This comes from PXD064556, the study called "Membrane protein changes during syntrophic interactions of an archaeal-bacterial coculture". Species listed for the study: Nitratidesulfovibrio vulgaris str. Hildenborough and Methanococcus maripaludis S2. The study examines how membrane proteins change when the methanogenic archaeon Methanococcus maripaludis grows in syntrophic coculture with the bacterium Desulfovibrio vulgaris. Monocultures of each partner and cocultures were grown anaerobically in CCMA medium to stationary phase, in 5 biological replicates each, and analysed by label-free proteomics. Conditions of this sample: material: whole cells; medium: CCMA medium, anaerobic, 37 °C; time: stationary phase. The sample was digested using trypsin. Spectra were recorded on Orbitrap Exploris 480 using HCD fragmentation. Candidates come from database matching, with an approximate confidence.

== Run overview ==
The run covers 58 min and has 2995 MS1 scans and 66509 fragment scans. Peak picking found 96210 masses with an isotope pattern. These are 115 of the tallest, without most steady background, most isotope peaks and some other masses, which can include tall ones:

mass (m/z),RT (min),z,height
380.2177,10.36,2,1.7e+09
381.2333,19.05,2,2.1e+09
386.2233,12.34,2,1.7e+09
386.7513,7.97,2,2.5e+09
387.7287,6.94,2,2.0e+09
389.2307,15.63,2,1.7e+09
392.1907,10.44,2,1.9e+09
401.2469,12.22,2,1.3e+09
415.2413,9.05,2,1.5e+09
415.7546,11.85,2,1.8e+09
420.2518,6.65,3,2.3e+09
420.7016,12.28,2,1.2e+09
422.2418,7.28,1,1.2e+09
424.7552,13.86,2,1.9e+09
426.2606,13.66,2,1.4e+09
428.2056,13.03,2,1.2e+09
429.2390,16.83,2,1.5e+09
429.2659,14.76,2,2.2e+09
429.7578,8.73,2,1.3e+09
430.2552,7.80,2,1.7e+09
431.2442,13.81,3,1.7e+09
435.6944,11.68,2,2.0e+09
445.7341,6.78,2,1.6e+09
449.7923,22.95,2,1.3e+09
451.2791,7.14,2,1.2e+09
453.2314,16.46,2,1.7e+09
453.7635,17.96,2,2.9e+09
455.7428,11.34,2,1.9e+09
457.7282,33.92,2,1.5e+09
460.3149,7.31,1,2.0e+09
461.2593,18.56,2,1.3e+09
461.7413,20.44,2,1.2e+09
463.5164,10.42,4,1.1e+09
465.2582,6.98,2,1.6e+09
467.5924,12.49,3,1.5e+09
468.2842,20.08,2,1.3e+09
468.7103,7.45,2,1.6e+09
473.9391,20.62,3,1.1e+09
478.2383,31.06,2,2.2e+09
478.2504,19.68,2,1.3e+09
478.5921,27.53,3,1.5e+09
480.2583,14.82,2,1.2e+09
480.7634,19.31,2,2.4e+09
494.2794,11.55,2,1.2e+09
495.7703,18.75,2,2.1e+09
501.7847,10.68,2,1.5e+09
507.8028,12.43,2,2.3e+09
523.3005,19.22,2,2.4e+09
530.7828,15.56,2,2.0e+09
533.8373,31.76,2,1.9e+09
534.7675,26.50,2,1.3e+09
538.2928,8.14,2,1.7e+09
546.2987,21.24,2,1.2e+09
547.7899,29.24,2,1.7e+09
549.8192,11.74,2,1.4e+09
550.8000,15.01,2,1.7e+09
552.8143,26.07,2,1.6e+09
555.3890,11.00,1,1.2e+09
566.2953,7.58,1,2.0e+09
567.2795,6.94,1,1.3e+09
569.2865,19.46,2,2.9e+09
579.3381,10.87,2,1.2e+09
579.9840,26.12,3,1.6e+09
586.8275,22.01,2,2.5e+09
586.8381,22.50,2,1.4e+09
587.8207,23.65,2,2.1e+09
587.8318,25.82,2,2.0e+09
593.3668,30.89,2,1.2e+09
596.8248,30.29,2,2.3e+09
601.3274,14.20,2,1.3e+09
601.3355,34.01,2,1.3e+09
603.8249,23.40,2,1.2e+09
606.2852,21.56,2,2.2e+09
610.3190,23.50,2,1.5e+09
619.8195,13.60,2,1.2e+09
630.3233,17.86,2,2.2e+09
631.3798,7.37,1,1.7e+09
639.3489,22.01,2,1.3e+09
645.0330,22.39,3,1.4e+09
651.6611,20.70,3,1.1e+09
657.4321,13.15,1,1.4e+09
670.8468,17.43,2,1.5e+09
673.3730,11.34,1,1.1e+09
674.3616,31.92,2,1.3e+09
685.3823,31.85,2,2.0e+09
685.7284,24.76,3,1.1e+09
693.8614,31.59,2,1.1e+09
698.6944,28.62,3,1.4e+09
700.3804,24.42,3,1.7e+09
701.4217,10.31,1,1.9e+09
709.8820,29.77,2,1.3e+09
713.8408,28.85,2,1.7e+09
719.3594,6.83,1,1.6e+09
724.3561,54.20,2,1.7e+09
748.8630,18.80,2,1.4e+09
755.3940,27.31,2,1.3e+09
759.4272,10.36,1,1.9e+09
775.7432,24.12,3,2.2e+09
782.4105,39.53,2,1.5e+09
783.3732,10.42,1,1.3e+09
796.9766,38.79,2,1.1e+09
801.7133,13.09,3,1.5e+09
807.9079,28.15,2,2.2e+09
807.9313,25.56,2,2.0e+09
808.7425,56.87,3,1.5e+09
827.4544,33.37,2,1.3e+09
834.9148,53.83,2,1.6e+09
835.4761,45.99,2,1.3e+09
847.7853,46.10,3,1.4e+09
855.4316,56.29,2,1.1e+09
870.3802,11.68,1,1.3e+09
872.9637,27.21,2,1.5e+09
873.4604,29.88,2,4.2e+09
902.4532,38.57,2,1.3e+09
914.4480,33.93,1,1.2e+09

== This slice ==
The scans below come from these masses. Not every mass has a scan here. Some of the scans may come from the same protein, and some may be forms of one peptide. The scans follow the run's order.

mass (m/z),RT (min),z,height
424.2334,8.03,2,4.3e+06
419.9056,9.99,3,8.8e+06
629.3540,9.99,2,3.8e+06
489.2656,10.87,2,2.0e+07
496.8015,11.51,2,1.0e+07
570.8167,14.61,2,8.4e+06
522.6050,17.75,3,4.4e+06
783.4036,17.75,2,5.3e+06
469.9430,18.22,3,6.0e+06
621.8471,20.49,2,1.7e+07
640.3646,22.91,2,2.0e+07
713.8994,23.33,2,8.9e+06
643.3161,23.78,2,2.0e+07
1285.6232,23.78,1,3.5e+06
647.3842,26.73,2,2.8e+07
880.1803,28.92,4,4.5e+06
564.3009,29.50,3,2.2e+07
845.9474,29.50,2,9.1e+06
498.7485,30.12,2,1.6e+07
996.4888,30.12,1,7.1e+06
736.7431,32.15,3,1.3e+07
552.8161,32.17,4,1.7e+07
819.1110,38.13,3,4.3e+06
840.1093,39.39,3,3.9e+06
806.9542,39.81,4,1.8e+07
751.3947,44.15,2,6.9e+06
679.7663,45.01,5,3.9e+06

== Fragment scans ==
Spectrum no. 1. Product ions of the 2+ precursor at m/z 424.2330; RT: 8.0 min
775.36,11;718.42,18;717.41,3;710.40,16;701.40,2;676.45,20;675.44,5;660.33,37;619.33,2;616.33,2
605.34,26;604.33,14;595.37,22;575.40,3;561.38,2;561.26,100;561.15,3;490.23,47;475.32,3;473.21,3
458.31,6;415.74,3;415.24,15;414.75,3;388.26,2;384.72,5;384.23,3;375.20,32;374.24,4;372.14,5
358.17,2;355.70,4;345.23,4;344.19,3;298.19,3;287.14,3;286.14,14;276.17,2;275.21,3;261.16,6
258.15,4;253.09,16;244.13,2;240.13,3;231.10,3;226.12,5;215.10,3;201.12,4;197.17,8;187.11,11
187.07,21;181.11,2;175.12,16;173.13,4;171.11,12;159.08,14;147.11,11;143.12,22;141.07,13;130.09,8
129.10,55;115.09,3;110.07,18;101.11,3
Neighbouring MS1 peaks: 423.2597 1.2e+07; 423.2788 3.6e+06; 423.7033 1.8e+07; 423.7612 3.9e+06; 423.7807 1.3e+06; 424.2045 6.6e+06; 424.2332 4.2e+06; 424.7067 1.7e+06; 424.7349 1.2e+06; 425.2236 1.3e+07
Fragment matches: {"y5": 595.37, "immonium H": 110.07, "y1": 175.12, "y6": 710.40, "b2": 253.09, "y4": 458.31, "b3-H2O": 372.14, "y6^2+": 355.70, "y3": 345.23, "y5^2+": 298.19, "b5": 616.33}
Likeliest peptide: HDHILGR
How sure: near certain
Source protein: Phenylacetate-coenzyme A ligase (paaK-1, Q72ES9, Nitratidesulfovibrio vulgaris)
Apparently also in the isolation window: ADVADAER (2+), giving b2 187.07, b3 286.14, y3 375.20, y4 490.23, y5 561.26, y6 660.33, y7 775.36

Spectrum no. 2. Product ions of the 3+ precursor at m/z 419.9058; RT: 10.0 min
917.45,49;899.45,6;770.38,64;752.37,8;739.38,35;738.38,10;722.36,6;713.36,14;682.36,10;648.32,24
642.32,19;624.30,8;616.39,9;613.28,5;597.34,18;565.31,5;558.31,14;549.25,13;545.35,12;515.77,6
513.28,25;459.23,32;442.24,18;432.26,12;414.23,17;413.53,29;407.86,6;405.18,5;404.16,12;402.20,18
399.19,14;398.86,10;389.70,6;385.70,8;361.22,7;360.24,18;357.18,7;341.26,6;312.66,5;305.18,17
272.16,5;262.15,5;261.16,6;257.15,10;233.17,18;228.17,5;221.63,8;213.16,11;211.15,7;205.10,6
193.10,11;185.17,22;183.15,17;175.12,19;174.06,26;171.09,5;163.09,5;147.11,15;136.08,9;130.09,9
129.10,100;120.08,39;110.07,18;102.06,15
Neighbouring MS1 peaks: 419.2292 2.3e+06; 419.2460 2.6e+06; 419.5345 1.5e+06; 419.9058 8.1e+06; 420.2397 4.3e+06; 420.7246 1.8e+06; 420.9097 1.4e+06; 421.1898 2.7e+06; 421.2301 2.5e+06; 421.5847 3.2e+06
Fragment matches: {"y1-H2O": 129.10, "y8": 770.38, "y9": 917.45, "immonium F": 120.08, "y9^2+": 459.23, "y5": 513.28, "int(VI-CO)": 185.17, "y6": 642.32, "int(IF-CO)": 233.17, "y4": 442.24, "immonium H": 110.07, "prec-NH3^3+": 414.23, "y3": 305.18, "y1": 147.11, "immonium E": 102.06, "y7": 713.36, "b5": 545.35, "int(VI)": 213.16, "y5^2+": 257.15, "b6": 616.39, "y1-NH3": 130.09, "y8^2+": 385.70, "y8-H2O": 752.37, "y4^2+": 221.63, "b2-NH3": 211.15, "y7^2+": 357.18, "y10^2+": 515.77, "int(IF)": 261.16, "int(FG)": 205.10, "b3": 341.26, "y9-H2O": 899.45, "y6-H2O^2+": 312.66, "b2": 228.17, "y11^2+": 565.31, "int(FGAE)": 405.18}
Likeliest peptide: KVIFGAEAHSAK
How sure: near certain
Source protein: Phenylacetate-coenzyme A ligase (paaK-1, Q72ES9, Nitratidesulfovibrio vulgaris)

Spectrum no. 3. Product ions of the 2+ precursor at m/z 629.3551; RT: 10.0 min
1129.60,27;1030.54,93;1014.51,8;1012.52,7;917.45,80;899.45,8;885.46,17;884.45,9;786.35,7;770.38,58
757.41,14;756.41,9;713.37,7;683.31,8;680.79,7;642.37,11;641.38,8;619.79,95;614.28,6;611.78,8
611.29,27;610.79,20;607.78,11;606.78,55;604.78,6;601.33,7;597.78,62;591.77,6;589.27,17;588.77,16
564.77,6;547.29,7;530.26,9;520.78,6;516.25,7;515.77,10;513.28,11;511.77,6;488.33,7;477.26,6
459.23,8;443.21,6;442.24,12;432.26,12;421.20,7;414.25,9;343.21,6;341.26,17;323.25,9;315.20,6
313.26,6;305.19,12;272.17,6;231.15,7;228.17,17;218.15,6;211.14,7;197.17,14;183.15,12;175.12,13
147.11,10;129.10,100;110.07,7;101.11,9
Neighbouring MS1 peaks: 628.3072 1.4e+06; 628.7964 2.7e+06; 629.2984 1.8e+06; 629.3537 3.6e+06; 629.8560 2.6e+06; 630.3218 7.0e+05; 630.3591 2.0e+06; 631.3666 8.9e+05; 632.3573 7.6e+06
Same neutral mass as scan 2, at another charge and at about the same time. Recurring here: scan 2's y3, y4, y5, y7, y8, y9, y9^2+ and y10^2+.
Fragment matches: {"y1-H2O": 129.10, "y10": 1030.54, "y9": 917.45, "y8": 770.38, "y11": 1129.60, "b2": 228.17, "b3": 341.26, "y4": 442.24, "y3": 305.19, "y5": 513.28, "y10^2+": 515.77, "y1": 147.11, "a1": 101.11, "b3-H2O": 323.25, "y9-H2O": 899.45, "y9^2+": 459.23, "b11-H2O^2+": 547.29, "b4": 488.33, "y7": 713.37, "y10-H2O": 1012.52, "b2-NH3": 211.14, "immonium H": 110.07, "a3": 313.26, "b10^2+": 520.78, "b9^2+": 477.26, "b10-H2O^2+": 511.77, "y2": 218.15}
Likeliest peptide: KVIFGAEAHSAK
How sure: near certain
Source protein: Phenylacetate-coenzyme A ligase (paaK-1, Q72ES9, Nitratidesulfovibrio vulgaris)

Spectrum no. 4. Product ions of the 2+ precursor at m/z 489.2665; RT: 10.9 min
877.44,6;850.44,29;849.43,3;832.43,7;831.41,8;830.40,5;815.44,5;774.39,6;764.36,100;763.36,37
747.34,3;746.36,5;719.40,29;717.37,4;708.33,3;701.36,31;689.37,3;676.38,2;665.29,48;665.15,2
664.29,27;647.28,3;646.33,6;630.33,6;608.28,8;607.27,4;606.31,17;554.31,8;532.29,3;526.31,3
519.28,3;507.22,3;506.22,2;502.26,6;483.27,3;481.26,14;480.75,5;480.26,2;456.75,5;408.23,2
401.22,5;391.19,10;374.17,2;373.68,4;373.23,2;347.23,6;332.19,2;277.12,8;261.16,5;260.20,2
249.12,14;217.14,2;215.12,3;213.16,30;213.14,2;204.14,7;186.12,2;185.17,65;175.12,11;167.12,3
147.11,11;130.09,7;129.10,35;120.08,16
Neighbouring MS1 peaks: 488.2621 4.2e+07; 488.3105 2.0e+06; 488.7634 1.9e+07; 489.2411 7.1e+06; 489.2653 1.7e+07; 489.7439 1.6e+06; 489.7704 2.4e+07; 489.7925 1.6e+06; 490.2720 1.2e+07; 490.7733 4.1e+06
Fragment matches: {"y1-H2O": 129.10, "immonium F": 120.08, "y1": 147.11, "b8": 831.41, "y2": 204.14, "y1-NH3": 130.09, "b5": 646.33, "b7": 774.39, "y3": 261.16, "prec-NH3^2+": 480.75, "b6": 717.37, "a6": 689.37, "b4": 532.29, "y7": 708.33, "y2-H2O": 186.12, "prec-H2O^2+": 480.26, "y4": 332.19}
Likeliest peptide: IRFDNAGGK
How sure: very likely
Source protein: Cytochrome c family protein (DVU_2791, Q727R4, Nitratidesulfovibrio vulgaris)
Apparently also in the isolation window: VIVGTDSER (2+), giving y1 175.12, b2 213.16, y3 391.19, y4 506.22, y5 607.27, y6 664.29, y7 763.36

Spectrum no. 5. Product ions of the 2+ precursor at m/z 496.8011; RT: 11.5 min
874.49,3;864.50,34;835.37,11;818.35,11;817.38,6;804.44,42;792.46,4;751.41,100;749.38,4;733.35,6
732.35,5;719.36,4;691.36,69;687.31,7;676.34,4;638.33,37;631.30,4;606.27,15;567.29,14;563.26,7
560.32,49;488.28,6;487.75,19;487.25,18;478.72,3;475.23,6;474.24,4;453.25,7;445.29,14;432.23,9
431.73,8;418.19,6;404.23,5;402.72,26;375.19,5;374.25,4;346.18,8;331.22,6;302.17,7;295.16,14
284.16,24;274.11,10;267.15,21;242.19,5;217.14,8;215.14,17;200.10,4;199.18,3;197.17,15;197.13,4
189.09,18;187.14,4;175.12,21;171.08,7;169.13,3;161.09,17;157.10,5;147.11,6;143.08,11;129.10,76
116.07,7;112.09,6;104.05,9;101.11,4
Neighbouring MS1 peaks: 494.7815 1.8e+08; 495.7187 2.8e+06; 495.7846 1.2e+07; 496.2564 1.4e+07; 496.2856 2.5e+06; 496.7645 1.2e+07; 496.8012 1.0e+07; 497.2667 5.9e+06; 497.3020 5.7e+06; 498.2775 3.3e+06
Fragment matches: {"y6": 751.41, "y5": 638.33, "y7": 864.50, "y1": 175.12, "y4": 567.29, "immonium R-NH3": 112.09, "b2": 242.19, "y3": 404.23, "a1": 101.11}
Likeliest peptide: KILAYTQR
How sure: near certain
Source protein: Phenylacetate-coenzyme A ligase (paaK-1, Q72ES9, Nitratidesulfovibrio vulgaris)
Apparently also in the isolation window: TGDIMENGR (2+), giving b3 274.11, y3 346.18, y4 475.23, y5 606.27

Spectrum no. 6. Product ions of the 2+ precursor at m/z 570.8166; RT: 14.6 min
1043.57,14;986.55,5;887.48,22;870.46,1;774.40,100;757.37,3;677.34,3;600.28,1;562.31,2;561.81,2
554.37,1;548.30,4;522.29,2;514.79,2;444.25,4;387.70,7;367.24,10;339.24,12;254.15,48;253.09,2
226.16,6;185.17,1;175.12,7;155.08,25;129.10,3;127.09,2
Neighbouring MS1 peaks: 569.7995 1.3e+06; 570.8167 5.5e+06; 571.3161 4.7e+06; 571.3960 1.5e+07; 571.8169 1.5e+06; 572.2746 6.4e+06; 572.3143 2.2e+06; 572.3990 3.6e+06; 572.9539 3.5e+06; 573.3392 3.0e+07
Fragment matches: {"y1": 175.12, "prec-NH3^2+": 562.31, "prec-H2O^2+": 561.81, "b2": 253.09}
Likeliest peptide: DHMLLKVER
How sure: toss-up
Source protein: Phenylacetate-coenzyme A ligase (paaK-1, Q72ES9, Nitratidesulfovibrio vulgaris), if the peptide is right

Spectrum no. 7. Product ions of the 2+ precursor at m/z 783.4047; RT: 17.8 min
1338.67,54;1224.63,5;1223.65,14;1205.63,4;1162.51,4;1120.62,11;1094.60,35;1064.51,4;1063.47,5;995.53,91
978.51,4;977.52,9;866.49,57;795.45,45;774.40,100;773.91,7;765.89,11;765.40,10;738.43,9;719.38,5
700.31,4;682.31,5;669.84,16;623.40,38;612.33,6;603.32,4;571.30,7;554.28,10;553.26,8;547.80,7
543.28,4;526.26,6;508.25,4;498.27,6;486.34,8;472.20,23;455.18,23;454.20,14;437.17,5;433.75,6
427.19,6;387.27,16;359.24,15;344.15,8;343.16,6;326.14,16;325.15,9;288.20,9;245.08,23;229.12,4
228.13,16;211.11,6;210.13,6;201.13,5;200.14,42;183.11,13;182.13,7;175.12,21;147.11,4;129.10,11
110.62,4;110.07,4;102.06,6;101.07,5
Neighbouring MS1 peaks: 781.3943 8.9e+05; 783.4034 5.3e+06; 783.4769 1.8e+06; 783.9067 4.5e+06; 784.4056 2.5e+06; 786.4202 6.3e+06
Fragment matches: {"prec-H2O^2+": 774.40, "y9": 995.53, "y8": 866.49, "y12": 1338.67, "y7": 795.45, "a2": 200.14, "y5": 623.40, "y10": 1094.60, "b4": 472.20, "b4-NH3": 455.18, "int(DE)": 245.08, "y1": 175.12, "y12^2+": 669.84, "b2": 228.13, "y3": 387.27, "b3-NH3": 326.14, "b4-H2O": 454.20, "y11": 1223.65, "y9-H2O": 977.52, "y6": 738.43, "y2": 288.20, "b3-H2O": 325.15, "int(VDE)": 344.15, "y4": 486.34, "b5-H2O": 553.26, "y10^2+": 547.80, "immonium E": 102.06, "y9^2+": 498.27, "y11^2+": 612.33, "b2-NH3": 211.11, "b3": 343.16, "y8^2+": 433.75, "b2-H2O": 210.13, "y13^2+": 719.38, "b6-H2O": 682.31, "a1": 101.07, "int(EV-CO)": 201.13, "immonium H": 110.07, "int(EV)": 229.12, "y11-H2O^2+": 603.32, "b6": 700.31, "y9-NH3": 978.51, "y11-H2O": 1205.63, "b11-NH3": 1162.51}
Likeliest peptide: QVDEVEAGDHVVIR
How sure: near certain
Source protein: 4-hydroxy-3-methylbut-2-enyl diphosphate reductase (ispH, Q72G08, Nitratidesulfovibrio vulgaris)

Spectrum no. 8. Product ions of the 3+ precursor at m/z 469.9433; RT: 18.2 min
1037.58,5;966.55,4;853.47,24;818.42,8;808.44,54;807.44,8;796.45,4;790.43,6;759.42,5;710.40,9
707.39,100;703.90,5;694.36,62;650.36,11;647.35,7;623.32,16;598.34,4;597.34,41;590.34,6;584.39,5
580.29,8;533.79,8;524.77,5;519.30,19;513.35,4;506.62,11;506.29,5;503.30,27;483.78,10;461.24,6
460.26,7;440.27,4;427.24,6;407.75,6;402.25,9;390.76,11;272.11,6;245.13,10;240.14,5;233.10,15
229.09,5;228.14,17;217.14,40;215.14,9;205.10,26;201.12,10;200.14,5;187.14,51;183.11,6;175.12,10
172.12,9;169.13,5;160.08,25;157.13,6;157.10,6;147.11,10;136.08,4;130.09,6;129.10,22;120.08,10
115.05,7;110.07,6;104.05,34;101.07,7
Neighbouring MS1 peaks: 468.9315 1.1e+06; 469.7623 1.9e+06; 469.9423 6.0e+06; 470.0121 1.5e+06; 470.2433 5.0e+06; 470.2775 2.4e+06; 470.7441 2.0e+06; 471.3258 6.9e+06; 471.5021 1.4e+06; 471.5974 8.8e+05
Fragment matches: {"a2": 187.14, "y11^2+": 597.34, "y7": 853.47, "y1-H2O": 129.10, "y9^2+": 519.30, "int(GVA)": 228.14, "y8^2+": 483.78, "y1": 147.11, "b2": 215.14, "immonium H": 110.07, "y7^2+": 427.24, "y1-NH3": 130.09, "y9": 1037.58, "y8": 966.55, "y3": 440.27, "y6": 796.45}
Likeliest peptide: TLGVAIGNELHRK
How sure: near certain
Source protein: Phenylacetate-coenzyme A ligase (paaK-1, Q72ES9, Nitratidesulfovibrio vulgaris)
Apparently also in the isolation window: MTGFTVQR (2+), giving y1 175.12, b2 233.10, y3 402.25, y4 503.30, y5 650.36, y6 707.39, y7 808.44

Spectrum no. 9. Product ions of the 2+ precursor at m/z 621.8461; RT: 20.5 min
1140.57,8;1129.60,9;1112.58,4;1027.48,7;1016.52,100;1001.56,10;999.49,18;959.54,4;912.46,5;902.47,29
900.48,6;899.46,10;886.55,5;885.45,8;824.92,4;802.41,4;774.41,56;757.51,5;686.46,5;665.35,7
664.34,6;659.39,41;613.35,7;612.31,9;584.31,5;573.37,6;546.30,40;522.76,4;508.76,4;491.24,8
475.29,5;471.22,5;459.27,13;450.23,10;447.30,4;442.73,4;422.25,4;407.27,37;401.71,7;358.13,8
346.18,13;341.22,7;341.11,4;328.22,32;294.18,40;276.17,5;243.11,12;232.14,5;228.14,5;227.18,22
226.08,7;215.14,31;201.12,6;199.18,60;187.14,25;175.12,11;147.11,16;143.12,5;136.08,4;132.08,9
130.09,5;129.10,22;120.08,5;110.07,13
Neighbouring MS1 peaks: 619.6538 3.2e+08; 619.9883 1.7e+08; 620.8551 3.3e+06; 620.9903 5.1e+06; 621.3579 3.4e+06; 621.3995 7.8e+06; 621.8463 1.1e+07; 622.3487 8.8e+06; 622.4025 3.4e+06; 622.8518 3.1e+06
Fragment matches: {"y9": 1016.52, "a2": 199.18, "y7": 774.41, "y6": 659.39, "y5": 546.30, "y8": 902.47, "b2": 227.18, "y9-NH3": 999.49, "y3": 346.18, "y4": 459.27, "int(NQ)": 243.11, "y1": 175.12, "y10": 1129.60, "y8-NH3": 885.45, "b3": 341.22, "int(LS)": 201.12, "int(IN)": 228.14, "y2": 232.14, "int(INQD)": 471.22, "b5": 584.31, "y8-H2O^2+": 442.73, "y10-NH3": 1112.58, "y9^2+": 508.76}
Likeliest peptide: IINQDLSINGR
How sure: very likely
Source protein: Microsomal signal peptidase 21 KD subunit (MMP0387, Q6M084, Methanococcus maripaludis)

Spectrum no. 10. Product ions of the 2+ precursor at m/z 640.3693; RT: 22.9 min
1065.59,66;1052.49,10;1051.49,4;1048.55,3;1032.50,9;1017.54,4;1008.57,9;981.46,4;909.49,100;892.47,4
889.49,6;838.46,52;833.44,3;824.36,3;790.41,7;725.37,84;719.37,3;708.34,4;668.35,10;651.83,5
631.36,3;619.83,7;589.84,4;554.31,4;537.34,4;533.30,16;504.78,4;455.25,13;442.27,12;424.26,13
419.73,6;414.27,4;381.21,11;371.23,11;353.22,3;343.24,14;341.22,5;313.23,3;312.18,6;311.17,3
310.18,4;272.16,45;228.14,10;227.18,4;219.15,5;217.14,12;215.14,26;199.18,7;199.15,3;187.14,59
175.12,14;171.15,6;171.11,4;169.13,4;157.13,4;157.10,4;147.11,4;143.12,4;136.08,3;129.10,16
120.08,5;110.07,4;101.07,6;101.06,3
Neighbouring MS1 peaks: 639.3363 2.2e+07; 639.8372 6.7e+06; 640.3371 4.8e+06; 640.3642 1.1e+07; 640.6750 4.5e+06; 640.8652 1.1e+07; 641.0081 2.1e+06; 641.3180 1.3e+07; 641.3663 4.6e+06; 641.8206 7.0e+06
Against scan 8, this peptide measures about 128.08 Da lighter. Shared peaks include scan 8's b2. Shifted by that mass, divided by the ion's charge: scan 8's y6 to 668.35 (y5 here), y7 to 725.37 (y6 here), y8 to 838.46 (y7 here), y8^2+ to 419.73 (y7^2+ here), y9 to 909.49 (y8 here).
Fragment matches: {"y8": 909.49, "y6": 725.37, "y10": 1065.59, "a2": 187.14, "y7": 838.46, "b3": 272.16, "b2": 215.14, "int(GV-CO)": 129.10, "y10^2+": 533.30, "y1": 175.12, "b5-H2O": 424.26, "y8^2+": 455.25, "b5": 442.27, "b4": 371.23, "int(GVA)": 228.14, "y5": 668.35, "y9": 1008.57, "y7^2+": 419.73, "y2": 312.18, "int(LGVA)": 341.22, "y9^2+": 504.78, "a5": 414.27, "y8-NH3": 892.47, "y4": 554.31, "int(GV)": 157.10, "immonium H": 110.07, "int(LG)": 171.11, "y6-NH3": 708.34, "int(LG-CO)": 143.12, "y11^2+": 589.84, "b6-H2O": 537.34, "b4-H2O": 353.22, "y10-NH3": 1048.55}
Likeliest peptide: TLGVAIGNELHR
How sure: very likely
Source protein: Phenylacetate-coenzyme A ligase (paaK-1, Q72ES9, Nitratidesulfovibrio vulgaris)

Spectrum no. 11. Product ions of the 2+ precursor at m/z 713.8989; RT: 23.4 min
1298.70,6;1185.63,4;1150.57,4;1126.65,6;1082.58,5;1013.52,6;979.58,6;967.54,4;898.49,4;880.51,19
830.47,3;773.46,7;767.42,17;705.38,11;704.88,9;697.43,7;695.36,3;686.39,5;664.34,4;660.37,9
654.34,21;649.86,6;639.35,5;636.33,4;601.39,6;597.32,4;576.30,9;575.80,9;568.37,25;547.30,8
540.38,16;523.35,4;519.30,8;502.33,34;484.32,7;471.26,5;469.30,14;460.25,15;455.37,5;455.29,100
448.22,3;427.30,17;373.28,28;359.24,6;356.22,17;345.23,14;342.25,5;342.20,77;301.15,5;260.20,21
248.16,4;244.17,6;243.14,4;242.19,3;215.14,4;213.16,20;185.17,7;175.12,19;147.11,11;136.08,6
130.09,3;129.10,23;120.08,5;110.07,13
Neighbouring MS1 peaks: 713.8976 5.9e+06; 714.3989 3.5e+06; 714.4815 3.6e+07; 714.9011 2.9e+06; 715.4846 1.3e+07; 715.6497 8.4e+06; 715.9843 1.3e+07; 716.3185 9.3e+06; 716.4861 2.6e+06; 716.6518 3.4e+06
Fragment matches: nothing assigned
Likeliest peptide: not identified

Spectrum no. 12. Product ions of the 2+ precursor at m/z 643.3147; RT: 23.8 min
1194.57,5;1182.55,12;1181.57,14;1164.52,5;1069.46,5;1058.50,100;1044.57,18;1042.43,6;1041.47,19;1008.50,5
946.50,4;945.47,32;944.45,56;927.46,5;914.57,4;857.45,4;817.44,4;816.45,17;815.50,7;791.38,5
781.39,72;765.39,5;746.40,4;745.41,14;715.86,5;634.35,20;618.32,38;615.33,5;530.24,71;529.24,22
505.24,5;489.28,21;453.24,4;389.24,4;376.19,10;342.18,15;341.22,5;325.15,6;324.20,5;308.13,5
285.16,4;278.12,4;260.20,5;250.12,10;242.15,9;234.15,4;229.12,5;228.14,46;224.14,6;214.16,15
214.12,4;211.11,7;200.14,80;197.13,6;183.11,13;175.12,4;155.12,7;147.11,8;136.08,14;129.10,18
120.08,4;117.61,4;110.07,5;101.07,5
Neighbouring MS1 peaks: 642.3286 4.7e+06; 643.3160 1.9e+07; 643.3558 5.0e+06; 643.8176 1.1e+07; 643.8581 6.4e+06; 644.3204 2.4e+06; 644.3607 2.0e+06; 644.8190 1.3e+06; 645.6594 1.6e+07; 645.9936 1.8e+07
Fragment matches: {"y8": 1058.50, "a2": 200.14, "y6": 781.39, "y7": 944.45, "b2": 228.14, "y5": 618.32, "y4": 489.28, "y8-NH3": 1041.47, "b3": 342.18, "immonium Y": 136.08, "y3": 376.19, "int(NY-CO)": 250.12, "b2-NH3": 211.11, "b3-NH3": 325.15, "b4": 505.24, "y1": 175.12, "int(NY)": 278.12}
Likeliest peptide: NLNYYELNSR
How sure: near certain
Source protein: Microsomal signal peptidase 21 KD subunit (MMP0387, Q6M084, Methanococcus maripaludis)
Apparently also in the isolation window: QLVEAGAEVEIK (2+), giving y1 147.11, b2 242.15, y2 260.20, b3 341.22, y3 389.24, y7 745.41, y8 816.45, y10 1044.57

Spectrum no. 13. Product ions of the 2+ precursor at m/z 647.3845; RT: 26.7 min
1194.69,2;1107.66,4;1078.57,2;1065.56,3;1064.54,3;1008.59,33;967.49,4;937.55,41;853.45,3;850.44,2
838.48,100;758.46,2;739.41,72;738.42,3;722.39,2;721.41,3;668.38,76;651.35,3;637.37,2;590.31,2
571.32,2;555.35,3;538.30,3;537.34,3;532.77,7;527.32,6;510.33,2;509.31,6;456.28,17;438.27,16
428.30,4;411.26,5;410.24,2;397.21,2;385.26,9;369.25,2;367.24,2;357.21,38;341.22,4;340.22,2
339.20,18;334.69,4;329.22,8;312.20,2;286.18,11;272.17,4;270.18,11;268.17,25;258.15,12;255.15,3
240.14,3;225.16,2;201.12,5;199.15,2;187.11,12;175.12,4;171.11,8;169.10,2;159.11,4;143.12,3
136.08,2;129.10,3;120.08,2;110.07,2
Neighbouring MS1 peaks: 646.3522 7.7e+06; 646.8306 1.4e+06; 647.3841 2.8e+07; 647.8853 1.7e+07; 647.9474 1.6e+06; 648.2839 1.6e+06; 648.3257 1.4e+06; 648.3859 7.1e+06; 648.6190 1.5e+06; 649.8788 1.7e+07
Fragment matches: {"y8": 838.48, "y6": 668.38, "y7": 739.41, "y9": 937.55, "b4": 357.21, "y10": 1008.59, "b3-H2O": 268.17, "b4-H2O": 339.20, "b5": 456.28, "b5-H2O": 438.27, "b2": 187.11, "int(SVA)": 258.15, "b3": 286.18, "int(VAV)": 270.18, "y3": 385.26, "a4": 329.22, "int(VA)": 171.11, "y11": 1107.66, "y2": 272.17, "a2": 159.11, "int(AVVA)": 341.22, "y1": 175.12, "y6^2+": 334.69, "int(VA-CO)": 143.12, "b6": 555.35, "y6-NH3": 651.35, "b6-H2O": 537.34, "y7-H2O": 721.41, "y2-NH3": 255.15, "int(SVA-H2O)": 240.14, "int(VAVV)": 369.25, "y5": 571.32, "b2-H2O": 169.10, "y12": 1194.69, "y7-NH3": 722.39, "int(VV)": 199.15, "int(VVAP)": 367.24, "int(PGEL)": 397.21}
Likeliest peptide: VSVAVVAPGELPR
How sure: near certain
Source protein: Phenylacetate-coenzyme A ligase (paaK-1, Q72ES9, Nitratidesulfovibrio vulgaris)

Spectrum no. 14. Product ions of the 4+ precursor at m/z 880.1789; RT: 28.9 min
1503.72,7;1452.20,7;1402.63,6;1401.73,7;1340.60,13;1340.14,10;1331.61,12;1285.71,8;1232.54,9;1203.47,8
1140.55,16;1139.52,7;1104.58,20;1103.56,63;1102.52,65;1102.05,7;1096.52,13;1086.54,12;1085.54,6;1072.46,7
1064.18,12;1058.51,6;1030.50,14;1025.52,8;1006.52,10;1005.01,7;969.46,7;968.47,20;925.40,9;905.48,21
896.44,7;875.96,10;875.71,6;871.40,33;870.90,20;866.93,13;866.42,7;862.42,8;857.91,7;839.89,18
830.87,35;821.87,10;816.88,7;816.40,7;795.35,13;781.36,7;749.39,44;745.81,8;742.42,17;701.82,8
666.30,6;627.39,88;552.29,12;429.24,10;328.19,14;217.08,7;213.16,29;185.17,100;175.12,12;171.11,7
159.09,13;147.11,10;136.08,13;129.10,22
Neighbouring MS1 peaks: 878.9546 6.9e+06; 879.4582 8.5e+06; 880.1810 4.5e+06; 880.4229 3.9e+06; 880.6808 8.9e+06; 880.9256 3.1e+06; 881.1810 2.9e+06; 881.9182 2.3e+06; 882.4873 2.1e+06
Fragment matches: {"a2": 185.17, "y5": 627.39, "y28^3+": 1102.52, "y9": 1103.56, "b2": 213.16, "y7": 905.48, "y25^3+": 968.47, "y6": 742.42, "y26^3+": 1030.50, "b3": 328.19, "y15^2+": 866.93, "immonium Y": 136.08, "immonium W": 159.09, "y1": 175.12, "y27^3+": 1064.18, "y9^2+": 552.29, "y18^2+": 1086.54, "b4": 429.24, "y8": 1006.52, "y23^3+": 896.44, "y14^2+": 816.40, "y17^2+": 1005.01, "y25^2+": 1452.20, "y13": 1503.72, "int(DT)": 217.08}
Likeliest peptide: VIDTWTDSEGNKYYITKGDNNPTYDPELIR
How sure: near certain
Source protein: Microsomal signal peptidase 21 KD subunit (MMP0387, Q6M084, Methanococcus maripaludis)

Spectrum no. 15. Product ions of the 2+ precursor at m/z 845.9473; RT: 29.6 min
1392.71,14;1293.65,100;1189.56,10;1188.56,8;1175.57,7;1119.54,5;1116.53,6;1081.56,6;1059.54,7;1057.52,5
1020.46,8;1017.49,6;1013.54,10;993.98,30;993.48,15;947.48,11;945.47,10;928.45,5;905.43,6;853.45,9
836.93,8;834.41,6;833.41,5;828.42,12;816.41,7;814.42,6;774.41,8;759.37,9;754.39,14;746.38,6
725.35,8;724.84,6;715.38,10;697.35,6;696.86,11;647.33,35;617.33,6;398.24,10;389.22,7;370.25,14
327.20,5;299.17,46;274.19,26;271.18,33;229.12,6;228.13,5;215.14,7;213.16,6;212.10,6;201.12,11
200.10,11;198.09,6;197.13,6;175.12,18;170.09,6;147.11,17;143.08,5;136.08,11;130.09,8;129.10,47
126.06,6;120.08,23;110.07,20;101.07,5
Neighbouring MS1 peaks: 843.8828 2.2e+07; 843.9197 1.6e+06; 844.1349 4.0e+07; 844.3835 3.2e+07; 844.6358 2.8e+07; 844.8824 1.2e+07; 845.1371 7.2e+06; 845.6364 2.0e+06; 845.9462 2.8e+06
Fragment matches: {"y11": 1293.65, "b4": 299.17, "y11^2+": 647.33, "a4": 271.18, "y2": 274.19, "immonium H": 110.07, "y1": 175.12, "y12": 1392.71, "y6": 754.39, "a5": 370.25, "b3": 200.10, "y12^2+": 696.86, "int(DI-CO)": 201.12, "b5": 398.24, "y7": 853.45, "b8": 725.35, "y3": 389.22, "y5": 617.33, "int(DI)": 229.12, "int(VP)": 197.13, "int(IV)": 213.16, "a8": 697.35, "y9": 1081.56, "int(AGV)": 228.13, "b2": 143.08, "int(AGVV)": 327.20}
Likeliest peptide: AAGVVPDDIVHLDDVR
How sure: near certain
Source protein: Phenylacetate-coenzyme A ligase (paaK-1, Q72ES9, Nitratidesulfovibrio vulgaris)

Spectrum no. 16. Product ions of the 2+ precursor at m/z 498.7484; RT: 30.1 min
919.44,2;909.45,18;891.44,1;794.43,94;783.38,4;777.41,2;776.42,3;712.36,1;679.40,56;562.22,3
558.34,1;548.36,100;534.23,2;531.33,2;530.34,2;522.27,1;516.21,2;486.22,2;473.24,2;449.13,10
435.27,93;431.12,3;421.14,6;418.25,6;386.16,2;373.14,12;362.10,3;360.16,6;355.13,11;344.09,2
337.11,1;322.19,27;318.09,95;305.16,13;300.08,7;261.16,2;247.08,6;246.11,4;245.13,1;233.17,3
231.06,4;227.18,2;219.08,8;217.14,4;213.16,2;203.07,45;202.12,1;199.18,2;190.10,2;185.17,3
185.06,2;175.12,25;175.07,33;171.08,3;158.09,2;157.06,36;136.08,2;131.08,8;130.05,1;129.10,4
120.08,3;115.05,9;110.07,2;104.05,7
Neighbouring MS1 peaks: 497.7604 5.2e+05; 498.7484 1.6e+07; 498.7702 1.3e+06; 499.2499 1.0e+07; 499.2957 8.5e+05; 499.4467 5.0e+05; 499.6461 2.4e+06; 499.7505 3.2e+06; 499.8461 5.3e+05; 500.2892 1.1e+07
Fragment matches: {"y4": 548.36, "b3": 318.09, "y6": 794.43, "y3": 435.27, "y5": 679.40, "b2": 203.07, "a2": 175.07, "y2": 322.19, "y1": 175.12, "y7": 909.45, "y2-NH3": 305.16, "b4": 449.13, "int(DM-CO)": 219.08, "immonium M": 104.05, "b3-H2O": 300.08, "y3-NH3": 418.25, "int(DMI)": 360.16, "int(DM)": 247.08, "a4": 421.14, "int(MI-CO)": 217.14, "int(DD)": 231.06, "immonium F": 120.08, "b5": 562.22, "int(DDM)": 362.10, "y6-H2O": 776.42, "b4-H2O": 431.12, "int(IF-CO)": 233.17, "y4-NH3": 531.33, "y6-NH3": 777.41, "int(II-CO)": 199.18, "int(IF)": 261.16, "int(II)": 227.18, "y1-NH3": 158.09, "b2-H2O": 185.06, "a5": 534.23, "y7-H2O": 891.44, "int(MI)": 245.13}
Likeliest peptide: SDDMIIFR
How sure: near certain
Source protein: Phenylacetate-coenzyme A ligase (paaK-1, Q72ES9, Nitratidesulfovibrio vulgaris)

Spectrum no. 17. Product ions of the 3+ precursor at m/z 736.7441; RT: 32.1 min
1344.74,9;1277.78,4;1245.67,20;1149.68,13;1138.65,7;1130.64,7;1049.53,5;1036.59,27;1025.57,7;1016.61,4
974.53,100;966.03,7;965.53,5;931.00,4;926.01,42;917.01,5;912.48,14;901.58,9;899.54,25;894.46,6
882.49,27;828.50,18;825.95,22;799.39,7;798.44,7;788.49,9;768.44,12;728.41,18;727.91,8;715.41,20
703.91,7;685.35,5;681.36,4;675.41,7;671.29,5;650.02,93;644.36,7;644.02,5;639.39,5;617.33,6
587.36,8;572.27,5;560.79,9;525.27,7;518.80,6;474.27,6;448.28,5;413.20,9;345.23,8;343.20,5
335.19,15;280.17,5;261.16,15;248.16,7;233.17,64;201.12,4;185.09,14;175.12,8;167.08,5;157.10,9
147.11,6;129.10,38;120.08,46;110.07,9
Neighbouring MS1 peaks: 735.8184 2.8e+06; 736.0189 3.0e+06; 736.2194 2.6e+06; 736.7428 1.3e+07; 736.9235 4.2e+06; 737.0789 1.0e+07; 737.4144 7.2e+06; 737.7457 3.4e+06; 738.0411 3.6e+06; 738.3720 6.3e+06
Fragment matches: {"y17^2+": 974.53, "y17^3+": 650.02, "a2": 233.17, "immonium F": 120.08, "y16^2+": 926.01, "y15^2+": 882.49, "y9": 1036.59, "y8": 899.54, "y14^2+": 825.95, "y6": 715.41, "y7": 828.50, "b2": 261.16, "int(PS)": 185.09, "y10": 1149.68, "y13^2+": 768.44, "int(PS-CO)": 157.10, "immonium H": 110.07, "int(PSLD)": 413.20, "y5": 587.36, "y3": 345.23, "y1": 175.12, "y17-NH3^2+": 966.03, "y12^2+": 703.91, "y9^2+": 518.80, "y4": 474.27, "y17-H2O^2+": 965.53, "int(PSLDEE)": 671.29, "y16-H2O^2+": 917.01, "y11^2+": 639.39, "int(PS-H2O)": 167.08, "y11": 1277.78, "int(SL)": 201.12}
Likeliest peptide: FLPSLDEEKLHAIQLEGLR
How sure: near certain
Source protein: Phenylacetate-coenzyme A ligase (paaK-1, Q72ES9, Nitratidesulfovibrio vulgaris)
Apparently also in the isolation window: KVDNDIINLLSTK (2+), giving y1 147.11, y2 248.16, y3 335.19, b3 343.20, y4 448.28, b5 572.27, y6 675.41, b6 685.35, y7 788.49, b7 798.44, y8 901.58, b8 912.48, y9 1016.61, b9 1025.57, y10 1130.64, b10 1138.65, y11 1245.67, y12 1344.74

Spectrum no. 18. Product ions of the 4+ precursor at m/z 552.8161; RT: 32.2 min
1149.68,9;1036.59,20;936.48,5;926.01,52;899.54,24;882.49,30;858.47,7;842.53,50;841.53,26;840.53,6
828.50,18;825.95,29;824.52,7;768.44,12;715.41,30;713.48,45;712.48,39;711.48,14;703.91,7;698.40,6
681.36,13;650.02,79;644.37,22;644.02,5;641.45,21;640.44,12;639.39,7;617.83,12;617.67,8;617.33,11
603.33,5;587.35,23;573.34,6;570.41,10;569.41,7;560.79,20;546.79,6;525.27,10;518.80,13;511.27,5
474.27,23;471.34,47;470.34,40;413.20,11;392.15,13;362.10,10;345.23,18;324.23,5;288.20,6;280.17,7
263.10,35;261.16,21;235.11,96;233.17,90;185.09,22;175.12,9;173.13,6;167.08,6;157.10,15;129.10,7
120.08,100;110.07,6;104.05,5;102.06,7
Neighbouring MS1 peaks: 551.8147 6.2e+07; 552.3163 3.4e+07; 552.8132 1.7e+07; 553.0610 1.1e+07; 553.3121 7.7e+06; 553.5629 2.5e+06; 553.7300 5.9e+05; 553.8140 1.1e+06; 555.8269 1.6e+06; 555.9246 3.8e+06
The same neutral mass as scan 17, at another charge and at about the same time. Recurring here: that scan's y10, y11^2+, y12^2+, y13^2+, y14^2+, y15^2+, y16^2+ and y17^3+.
Fragment matches: {"immonium F": 120.08, "a2": 233.17, "y17^3+": 650.02, "y16^2+": 926.01, "y15^2+": 882.49, "y6": 715.41, "y14^2+": 825.95, "y8": 899.54, "y4": 474.27, "y5": 587.35, "int(PS)": 185.09, "b2": 261.16, "y9": 1036.59, "y3": 345.23, "y7": 828.50, "int(PS-CO)": 157.10, "y9^2+": 518.80, "y13^2+": 768.44, "int(PSLD)": 413.20, "y10": 1149.68, "y1": 175.12, "y16^3+": 617.67, "immonium E": 102.06, "y11^2+": 639.39, "y12^2+": 703.91, "y2": 288.20, "int(PS-H2O)": 167.08, "immonium H": 110.07}
Likeliest peptide: FLPSLDEEKLHAIQLEGLR
How sure: very likely
Source protein: Phenylacetate-coenzyme A ligase (paaK-1, Q72ES9, Nitratidesulfovibrio vulgaris)
Apparently also in the isolation window: DFEAAVPLIK (2+), giving b2 263.10, b3 392.15, y4 470.34, y5 569.41, y6 640.44, y7 711.48

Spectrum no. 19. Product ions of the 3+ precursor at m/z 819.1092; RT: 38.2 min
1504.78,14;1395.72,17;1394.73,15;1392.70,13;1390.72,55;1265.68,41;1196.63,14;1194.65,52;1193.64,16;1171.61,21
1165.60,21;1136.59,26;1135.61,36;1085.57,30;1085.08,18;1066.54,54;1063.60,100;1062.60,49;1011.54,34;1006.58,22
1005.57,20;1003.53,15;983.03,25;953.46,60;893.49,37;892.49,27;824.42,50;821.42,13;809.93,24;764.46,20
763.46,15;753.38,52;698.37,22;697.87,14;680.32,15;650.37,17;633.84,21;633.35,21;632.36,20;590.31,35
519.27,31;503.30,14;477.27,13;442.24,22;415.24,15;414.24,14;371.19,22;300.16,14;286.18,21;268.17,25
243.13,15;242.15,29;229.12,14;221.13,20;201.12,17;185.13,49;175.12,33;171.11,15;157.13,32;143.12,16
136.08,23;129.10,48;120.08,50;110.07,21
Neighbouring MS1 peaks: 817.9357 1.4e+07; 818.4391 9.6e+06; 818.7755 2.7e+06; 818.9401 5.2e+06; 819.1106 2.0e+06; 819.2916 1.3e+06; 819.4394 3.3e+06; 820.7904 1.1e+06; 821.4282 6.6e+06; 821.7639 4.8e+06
Fragment matches: {"y9": 953.46, "y13": 1390.72, "y10": 1066.54, "y7": 753.38, "immonium F": 120.08, "y8": 824.42, "b2": 185.13, "y21^2+": 1135.61, "y6": 590.31, "y19^2+": 1011.54, "y1": 175.12, "a2": 157.13, "y5": 519.27, "b3-H2O": 268.17, "y18^2+": 983.03, "immonium Y": 136.08, "b3": 286.18, "immonium H": 110.07, "y11": 1165.60, "y20^2+": 1085.08, "b4-H2O": 415.24, "y14": 1504.78, "y15^2+": 821.42}
Likeliest peptide: IATFGPIIHNPQVLEAYAGMGVR via the M+1 peak
How sure: near certain
Source protein: 4-hydroxy-3-methylbut-2-enyl diphosphate reductase (ispH, Q72G08, Nitratidesulfovibrio vulgaris)

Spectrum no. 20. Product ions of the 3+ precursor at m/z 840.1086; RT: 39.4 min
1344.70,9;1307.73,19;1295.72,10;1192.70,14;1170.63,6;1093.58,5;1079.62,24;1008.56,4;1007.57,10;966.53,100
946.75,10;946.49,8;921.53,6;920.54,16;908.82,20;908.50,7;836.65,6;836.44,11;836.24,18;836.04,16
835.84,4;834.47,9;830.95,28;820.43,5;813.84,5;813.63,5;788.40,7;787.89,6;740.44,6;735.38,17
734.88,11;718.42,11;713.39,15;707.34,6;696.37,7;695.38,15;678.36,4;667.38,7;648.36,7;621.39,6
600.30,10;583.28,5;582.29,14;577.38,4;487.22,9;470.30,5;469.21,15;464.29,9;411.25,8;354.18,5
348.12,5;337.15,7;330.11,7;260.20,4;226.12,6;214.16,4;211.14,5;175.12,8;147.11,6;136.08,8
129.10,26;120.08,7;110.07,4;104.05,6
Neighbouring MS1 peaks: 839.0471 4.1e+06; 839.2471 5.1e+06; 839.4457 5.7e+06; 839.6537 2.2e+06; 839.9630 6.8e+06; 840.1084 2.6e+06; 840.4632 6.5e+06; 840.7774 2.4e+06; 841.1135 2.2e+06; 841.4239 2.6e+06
Fragment matches: {"y8": 920.54, "y9": 1007.57, "y15^2+": 834.47, "y12": 1344.70, "y1": 175.12, "immonium Y": 136.08, "b3-H2O": 330.11, "y5": 621.39, "immonium M": 104.05, "y10": 1170.63, "b3": 348.12, "immonium H": 110.07}
Likeliest peptide: ESMIYNLPIISSYSPTTPVIHR
How sure: very likely
Source protein: Microsomal signal peptidase 21 KD subunit (MMP0387, Q6M084, Methanococcus maripaludis)
Apparently also in the isolation window: ENKDLLPEYLGFLK (2+), giving y1 147.11, y2 260.20, y4 464.29, b4 487.22, b5 600.30, b6 713.39, y6 740.44, y8 966.53, y9 1079.62, y10 1192.70, y11 1307.73

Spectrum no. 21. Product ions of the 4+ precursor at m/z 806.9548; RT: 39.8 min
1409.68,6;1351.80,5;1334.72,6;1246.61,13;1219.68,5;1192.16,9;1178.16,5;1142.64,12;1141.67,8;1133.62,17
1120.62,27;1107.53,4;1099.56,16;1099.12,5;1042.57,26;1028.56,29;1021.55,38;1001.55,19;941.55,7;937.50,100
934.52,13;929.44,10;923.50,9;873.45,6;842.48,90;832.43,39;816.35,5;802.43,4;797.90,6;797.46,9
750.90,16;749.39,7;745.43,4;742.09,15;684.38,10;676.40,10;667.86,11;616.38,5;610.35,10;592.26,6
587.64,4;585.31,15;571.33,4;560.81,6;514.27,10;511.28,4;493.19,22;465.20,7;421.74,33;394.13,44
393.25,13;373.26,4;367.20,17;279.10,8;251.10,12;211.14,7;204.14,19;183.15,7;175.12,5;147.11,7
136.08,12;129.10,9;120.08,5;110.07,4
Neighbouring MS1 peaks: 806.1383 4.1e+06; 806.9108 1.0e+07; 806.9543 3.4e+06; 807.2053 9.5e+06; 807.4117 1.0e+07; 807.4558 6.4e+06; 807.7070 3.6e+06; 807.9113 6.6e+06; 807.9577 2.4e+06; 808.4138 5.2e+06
Fragment matches: {"b16^2+": 937.50, "y7": 842.48, "b14^2+": 832.43, "y7^2+": 421.74, "b18^2+": 1042.57, "b9": 1001.55, "b20-H2O^2+": 1133.62, "b13^2+": 750.90, "y19^3+": 742.09, "immonium Y": 136.08, "y12^2+": 676.40, "b12-H2O^2+": 684.38, "b21^2+": 1192.16, "y10": 1141.67, "int(LP-CO)": 183.15, "int(LP)": 211.14, "y8": 941.55, "y5": 616.38, "immonium F": 120.08, "y12": 1351.80, "y1": 175.12, "b19^2+": 1099.12, "y10^2+": 571.33, "y6": 745.43, "y3": 373.26, "b15^3+": 587.64}
Likeliest peptide: RLPFTTVADLRDDYPLPLLSVPEKDVVR
How sure: very likely
Source protein: Phenylacetate-coenzyme A ligase (paaK-1, Q72ES9, Nitratidesulfovibrio vulgaris)
Apparently also in the isolation window: DYDVVSHLVAFYGK (2+), giving y1 147.11, y2 204.14, b2 279.10, y3 367.20, b3 394.13, b4 493.19, y4 514.27, y5 585.31, b5 592.26, y7 797.46, b7 816.35, b8 929.44, y8 934.52, y9 1021.55, y10 1120.62, b11 1246.61, y12 1334.72, b12 1409.68

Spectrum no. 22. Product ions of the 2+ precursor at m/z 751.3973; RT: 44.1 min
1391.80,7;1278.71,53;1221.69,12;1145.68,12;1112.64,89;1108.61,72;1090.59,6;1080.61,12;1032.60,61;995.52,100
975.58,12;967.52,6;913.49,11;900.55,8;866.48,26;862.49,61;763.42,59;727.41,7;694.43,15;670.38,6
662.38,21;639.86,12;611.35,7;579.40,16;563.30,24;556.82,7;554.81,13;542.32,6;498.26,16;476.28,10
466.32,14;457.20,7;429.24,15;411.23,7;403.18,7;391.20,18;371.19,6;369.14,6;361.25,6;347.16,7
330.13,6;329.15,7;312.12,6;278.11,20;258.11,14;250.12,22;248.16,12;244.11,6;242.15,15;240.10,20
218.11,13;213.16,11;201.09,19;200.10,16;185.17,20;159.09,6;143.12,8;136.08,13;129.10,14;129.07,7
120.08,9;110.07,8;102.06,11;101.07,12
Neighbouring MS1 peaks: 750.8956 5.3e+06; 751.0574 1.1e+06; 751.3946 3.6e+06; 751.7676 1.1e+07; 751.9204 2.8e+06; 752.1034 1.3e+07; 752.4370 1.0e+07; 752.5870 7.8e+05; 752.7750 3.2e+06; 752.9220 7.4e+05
Fragment matches: nothing assigned
Likeliest peptide: no reliable match
Several fragments fit a peptide of similar m/z: RLPVIDGDELLGIVTVSDITK (3+), giving y2 248.16, y3 361.25, b4 466.32, y5 563.30, b5 579.40, y6 662.38, y7 763.42, y8 862.49, b8 866.48, y9 975.58, b9 995.52, y10 1032.60, b10 1108.61, y11 1145.68, b11 1221.69, b12 1278.71

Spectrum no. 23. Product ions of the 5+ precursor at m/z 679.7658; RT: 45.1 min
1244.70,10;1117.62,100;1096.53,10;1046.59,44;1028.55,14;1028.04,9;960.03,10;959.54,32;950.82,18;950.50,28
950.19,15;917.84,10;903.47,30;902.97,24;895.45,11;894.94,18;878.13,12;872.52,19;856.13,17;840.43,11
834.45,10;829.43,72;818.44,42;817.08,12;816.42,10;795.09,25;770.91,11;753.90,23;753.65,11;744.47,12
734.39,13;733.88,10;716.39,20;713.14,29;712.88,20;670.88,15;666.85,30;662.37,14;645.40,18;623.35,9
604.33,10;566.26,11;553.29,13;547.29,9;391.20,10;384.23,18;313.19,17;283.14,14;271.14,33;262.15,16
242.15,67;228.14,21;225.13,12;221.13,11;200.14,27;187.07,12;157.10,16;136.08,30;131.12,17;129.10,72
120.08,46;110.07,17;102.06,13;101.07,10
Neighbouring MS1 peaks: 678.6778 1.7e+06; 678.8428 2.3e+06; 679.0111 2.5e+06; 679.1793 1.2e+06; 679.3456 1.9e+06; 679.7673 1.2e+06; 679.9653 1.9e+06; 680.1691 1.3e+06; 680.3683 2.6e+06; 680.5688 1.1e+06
Fragment matches: {"b8": 829.43, "a2": 129.10, "immonium F": 120.08, "y21^3+": 818.44, "b3": 271.14, "y15^2+ 13C": 903.47, "immonium Y": 136.08, "y11^2+": 666.85, "y16-H2O^2+": 950.50, "y15^2+": 902.97, "y12^2+": 716.39, "b4": 384.23, "y22^3+": 856.13, "int(QIA)": 313.19, "immonium H": 110.07, "b2": 157.10, "int(PGQ)": 283.14, "y17^2+ 13C": 1028.55, "y14^3+": 553.29, "immonium E": 102.06, "int(NIY)": 391.20, "immonium Q": 101.07, "b5": 547.29, "y17^2+": 1028.04}
Likeliest peptide: GVNIYPGQIADVLHLFPEVGSEYHIELTRK
How sure: very likely
Source protein: Phenylacetate-coenzyme A ligase (paaK-1, Q72ES9, Nitratidesulfovibrio vulgaris)

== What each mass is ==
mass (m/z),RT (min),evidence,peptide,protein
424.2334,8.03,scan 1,HDHILGR,paaK-1
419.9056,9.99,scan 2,KVIFGAEAHSAK,paaK-1
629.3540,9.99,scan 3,KVIFGAEAHSAK,paaK-1
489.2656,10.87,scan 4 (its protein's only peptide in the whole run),IRFDNAGGK,Cytochrome c family protein (Q727R4) (rests on one peptide)
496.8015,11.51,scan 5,KILAYTQR,paaK-1
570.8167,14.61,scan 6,DHMLLKVER (uncertain),"paaK-1, if the peptide is right"
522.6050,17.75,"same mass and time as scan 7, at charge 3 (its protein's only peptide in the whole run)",QVDEVEAGDHVVIR,ispH (rests on one peptide)
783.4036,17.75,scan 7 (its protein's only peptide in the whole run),QVDEVEAGDHVVIR,ispH (rests on one peptide)
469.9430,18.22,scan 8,TLGVAIGNELHRK,paaK-1
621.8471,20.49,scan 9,IINQDLSINGR,Microsomal signal peptidase 21 KD subunit (Q6M084)
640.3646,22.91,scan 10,TLGVAIGNELHR,paaK-1
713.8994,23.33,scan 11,not assigned,-
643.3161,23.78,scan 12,NLNYYELNSR,Microsomal signal peptidase 21 KD subunit (Q6M084)
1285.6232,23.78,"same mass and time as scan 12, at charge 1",NLNYYELNSR,Microsomal signal peptidase 21 KD subunit (Q6M084)
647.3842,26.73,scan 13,VSVAVVAPGELPR,paaK-1
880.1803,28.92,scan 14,VIDTWTDSEGNKYYITKGDNNPTYDPELIR,Microsomal signal peptidase 21 KD subunit (Q6M084)
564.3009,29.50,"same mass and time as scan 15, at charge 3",AAGVVPDDIVHLDDVR,paaK-1
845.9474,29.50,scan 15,AAGVVPDDIVHLDDVR,paaK-1
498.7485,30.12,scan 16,SDDMIIFR,paaK-1
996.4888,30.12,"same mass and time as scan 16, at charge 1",SDDMIIFR,paaK-1
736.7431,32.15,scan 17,FLPSLDEEKLHAIQLEGLR,paaK-1
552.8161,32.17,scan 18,FLPSLDEEKLHAIQLEGLR,paaK-1
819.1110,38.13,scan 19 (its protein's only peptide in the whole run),IATFGPIIHNPQVLEAYAGMGVR via the M+1 peak,ispH (rests on one peptide)
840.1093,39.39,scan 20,ESMIYNLPIISSYSPTTPVIHR,Microsomal signal peptidase 21 KD subunit (Q6M084)
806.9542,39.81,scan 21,RLPFTTVADLRDDYPLPLLSVPEKDVVR,paaK-1
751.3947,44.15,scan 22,not assigned,-
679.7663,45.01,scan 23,GVNIYPGQIADVLHLFPEVGSEYHIELTRK,paaK-1

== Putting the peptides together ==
- Scans 1, 2, 3, 5, 8, 10, 13, 15, 16, 17, 18, 21 and 23: 11 peptides of Phenylacetate-coenzyme A ligase (paaK-1, Q72ES9, Nitratidesulfovibrio vulgaris). These scans cover residues 7-25, 44-87, 99-106, 206-217, 320-364, 387-399 and 404-416 of its 432 residues. Scan 6 may belong here too.
- Scans 7 and 19: 2 peptides of 4-hydroxy-3-methylbut-2-enyl diphosphate reductase (ispH, Q72G08, Nitratidesulfovibrio vulgaris). These scans cover residues 42-64 and 68-81 of its 290 residues.
- Scans 9, 12, 14 and 20: 4 peptides of Microsomal signal peptidase 21 KD subunit (MMP0387, Q6M084, Methanococcus maripaludis). These scans cover residues 79-151 of its 207 residues.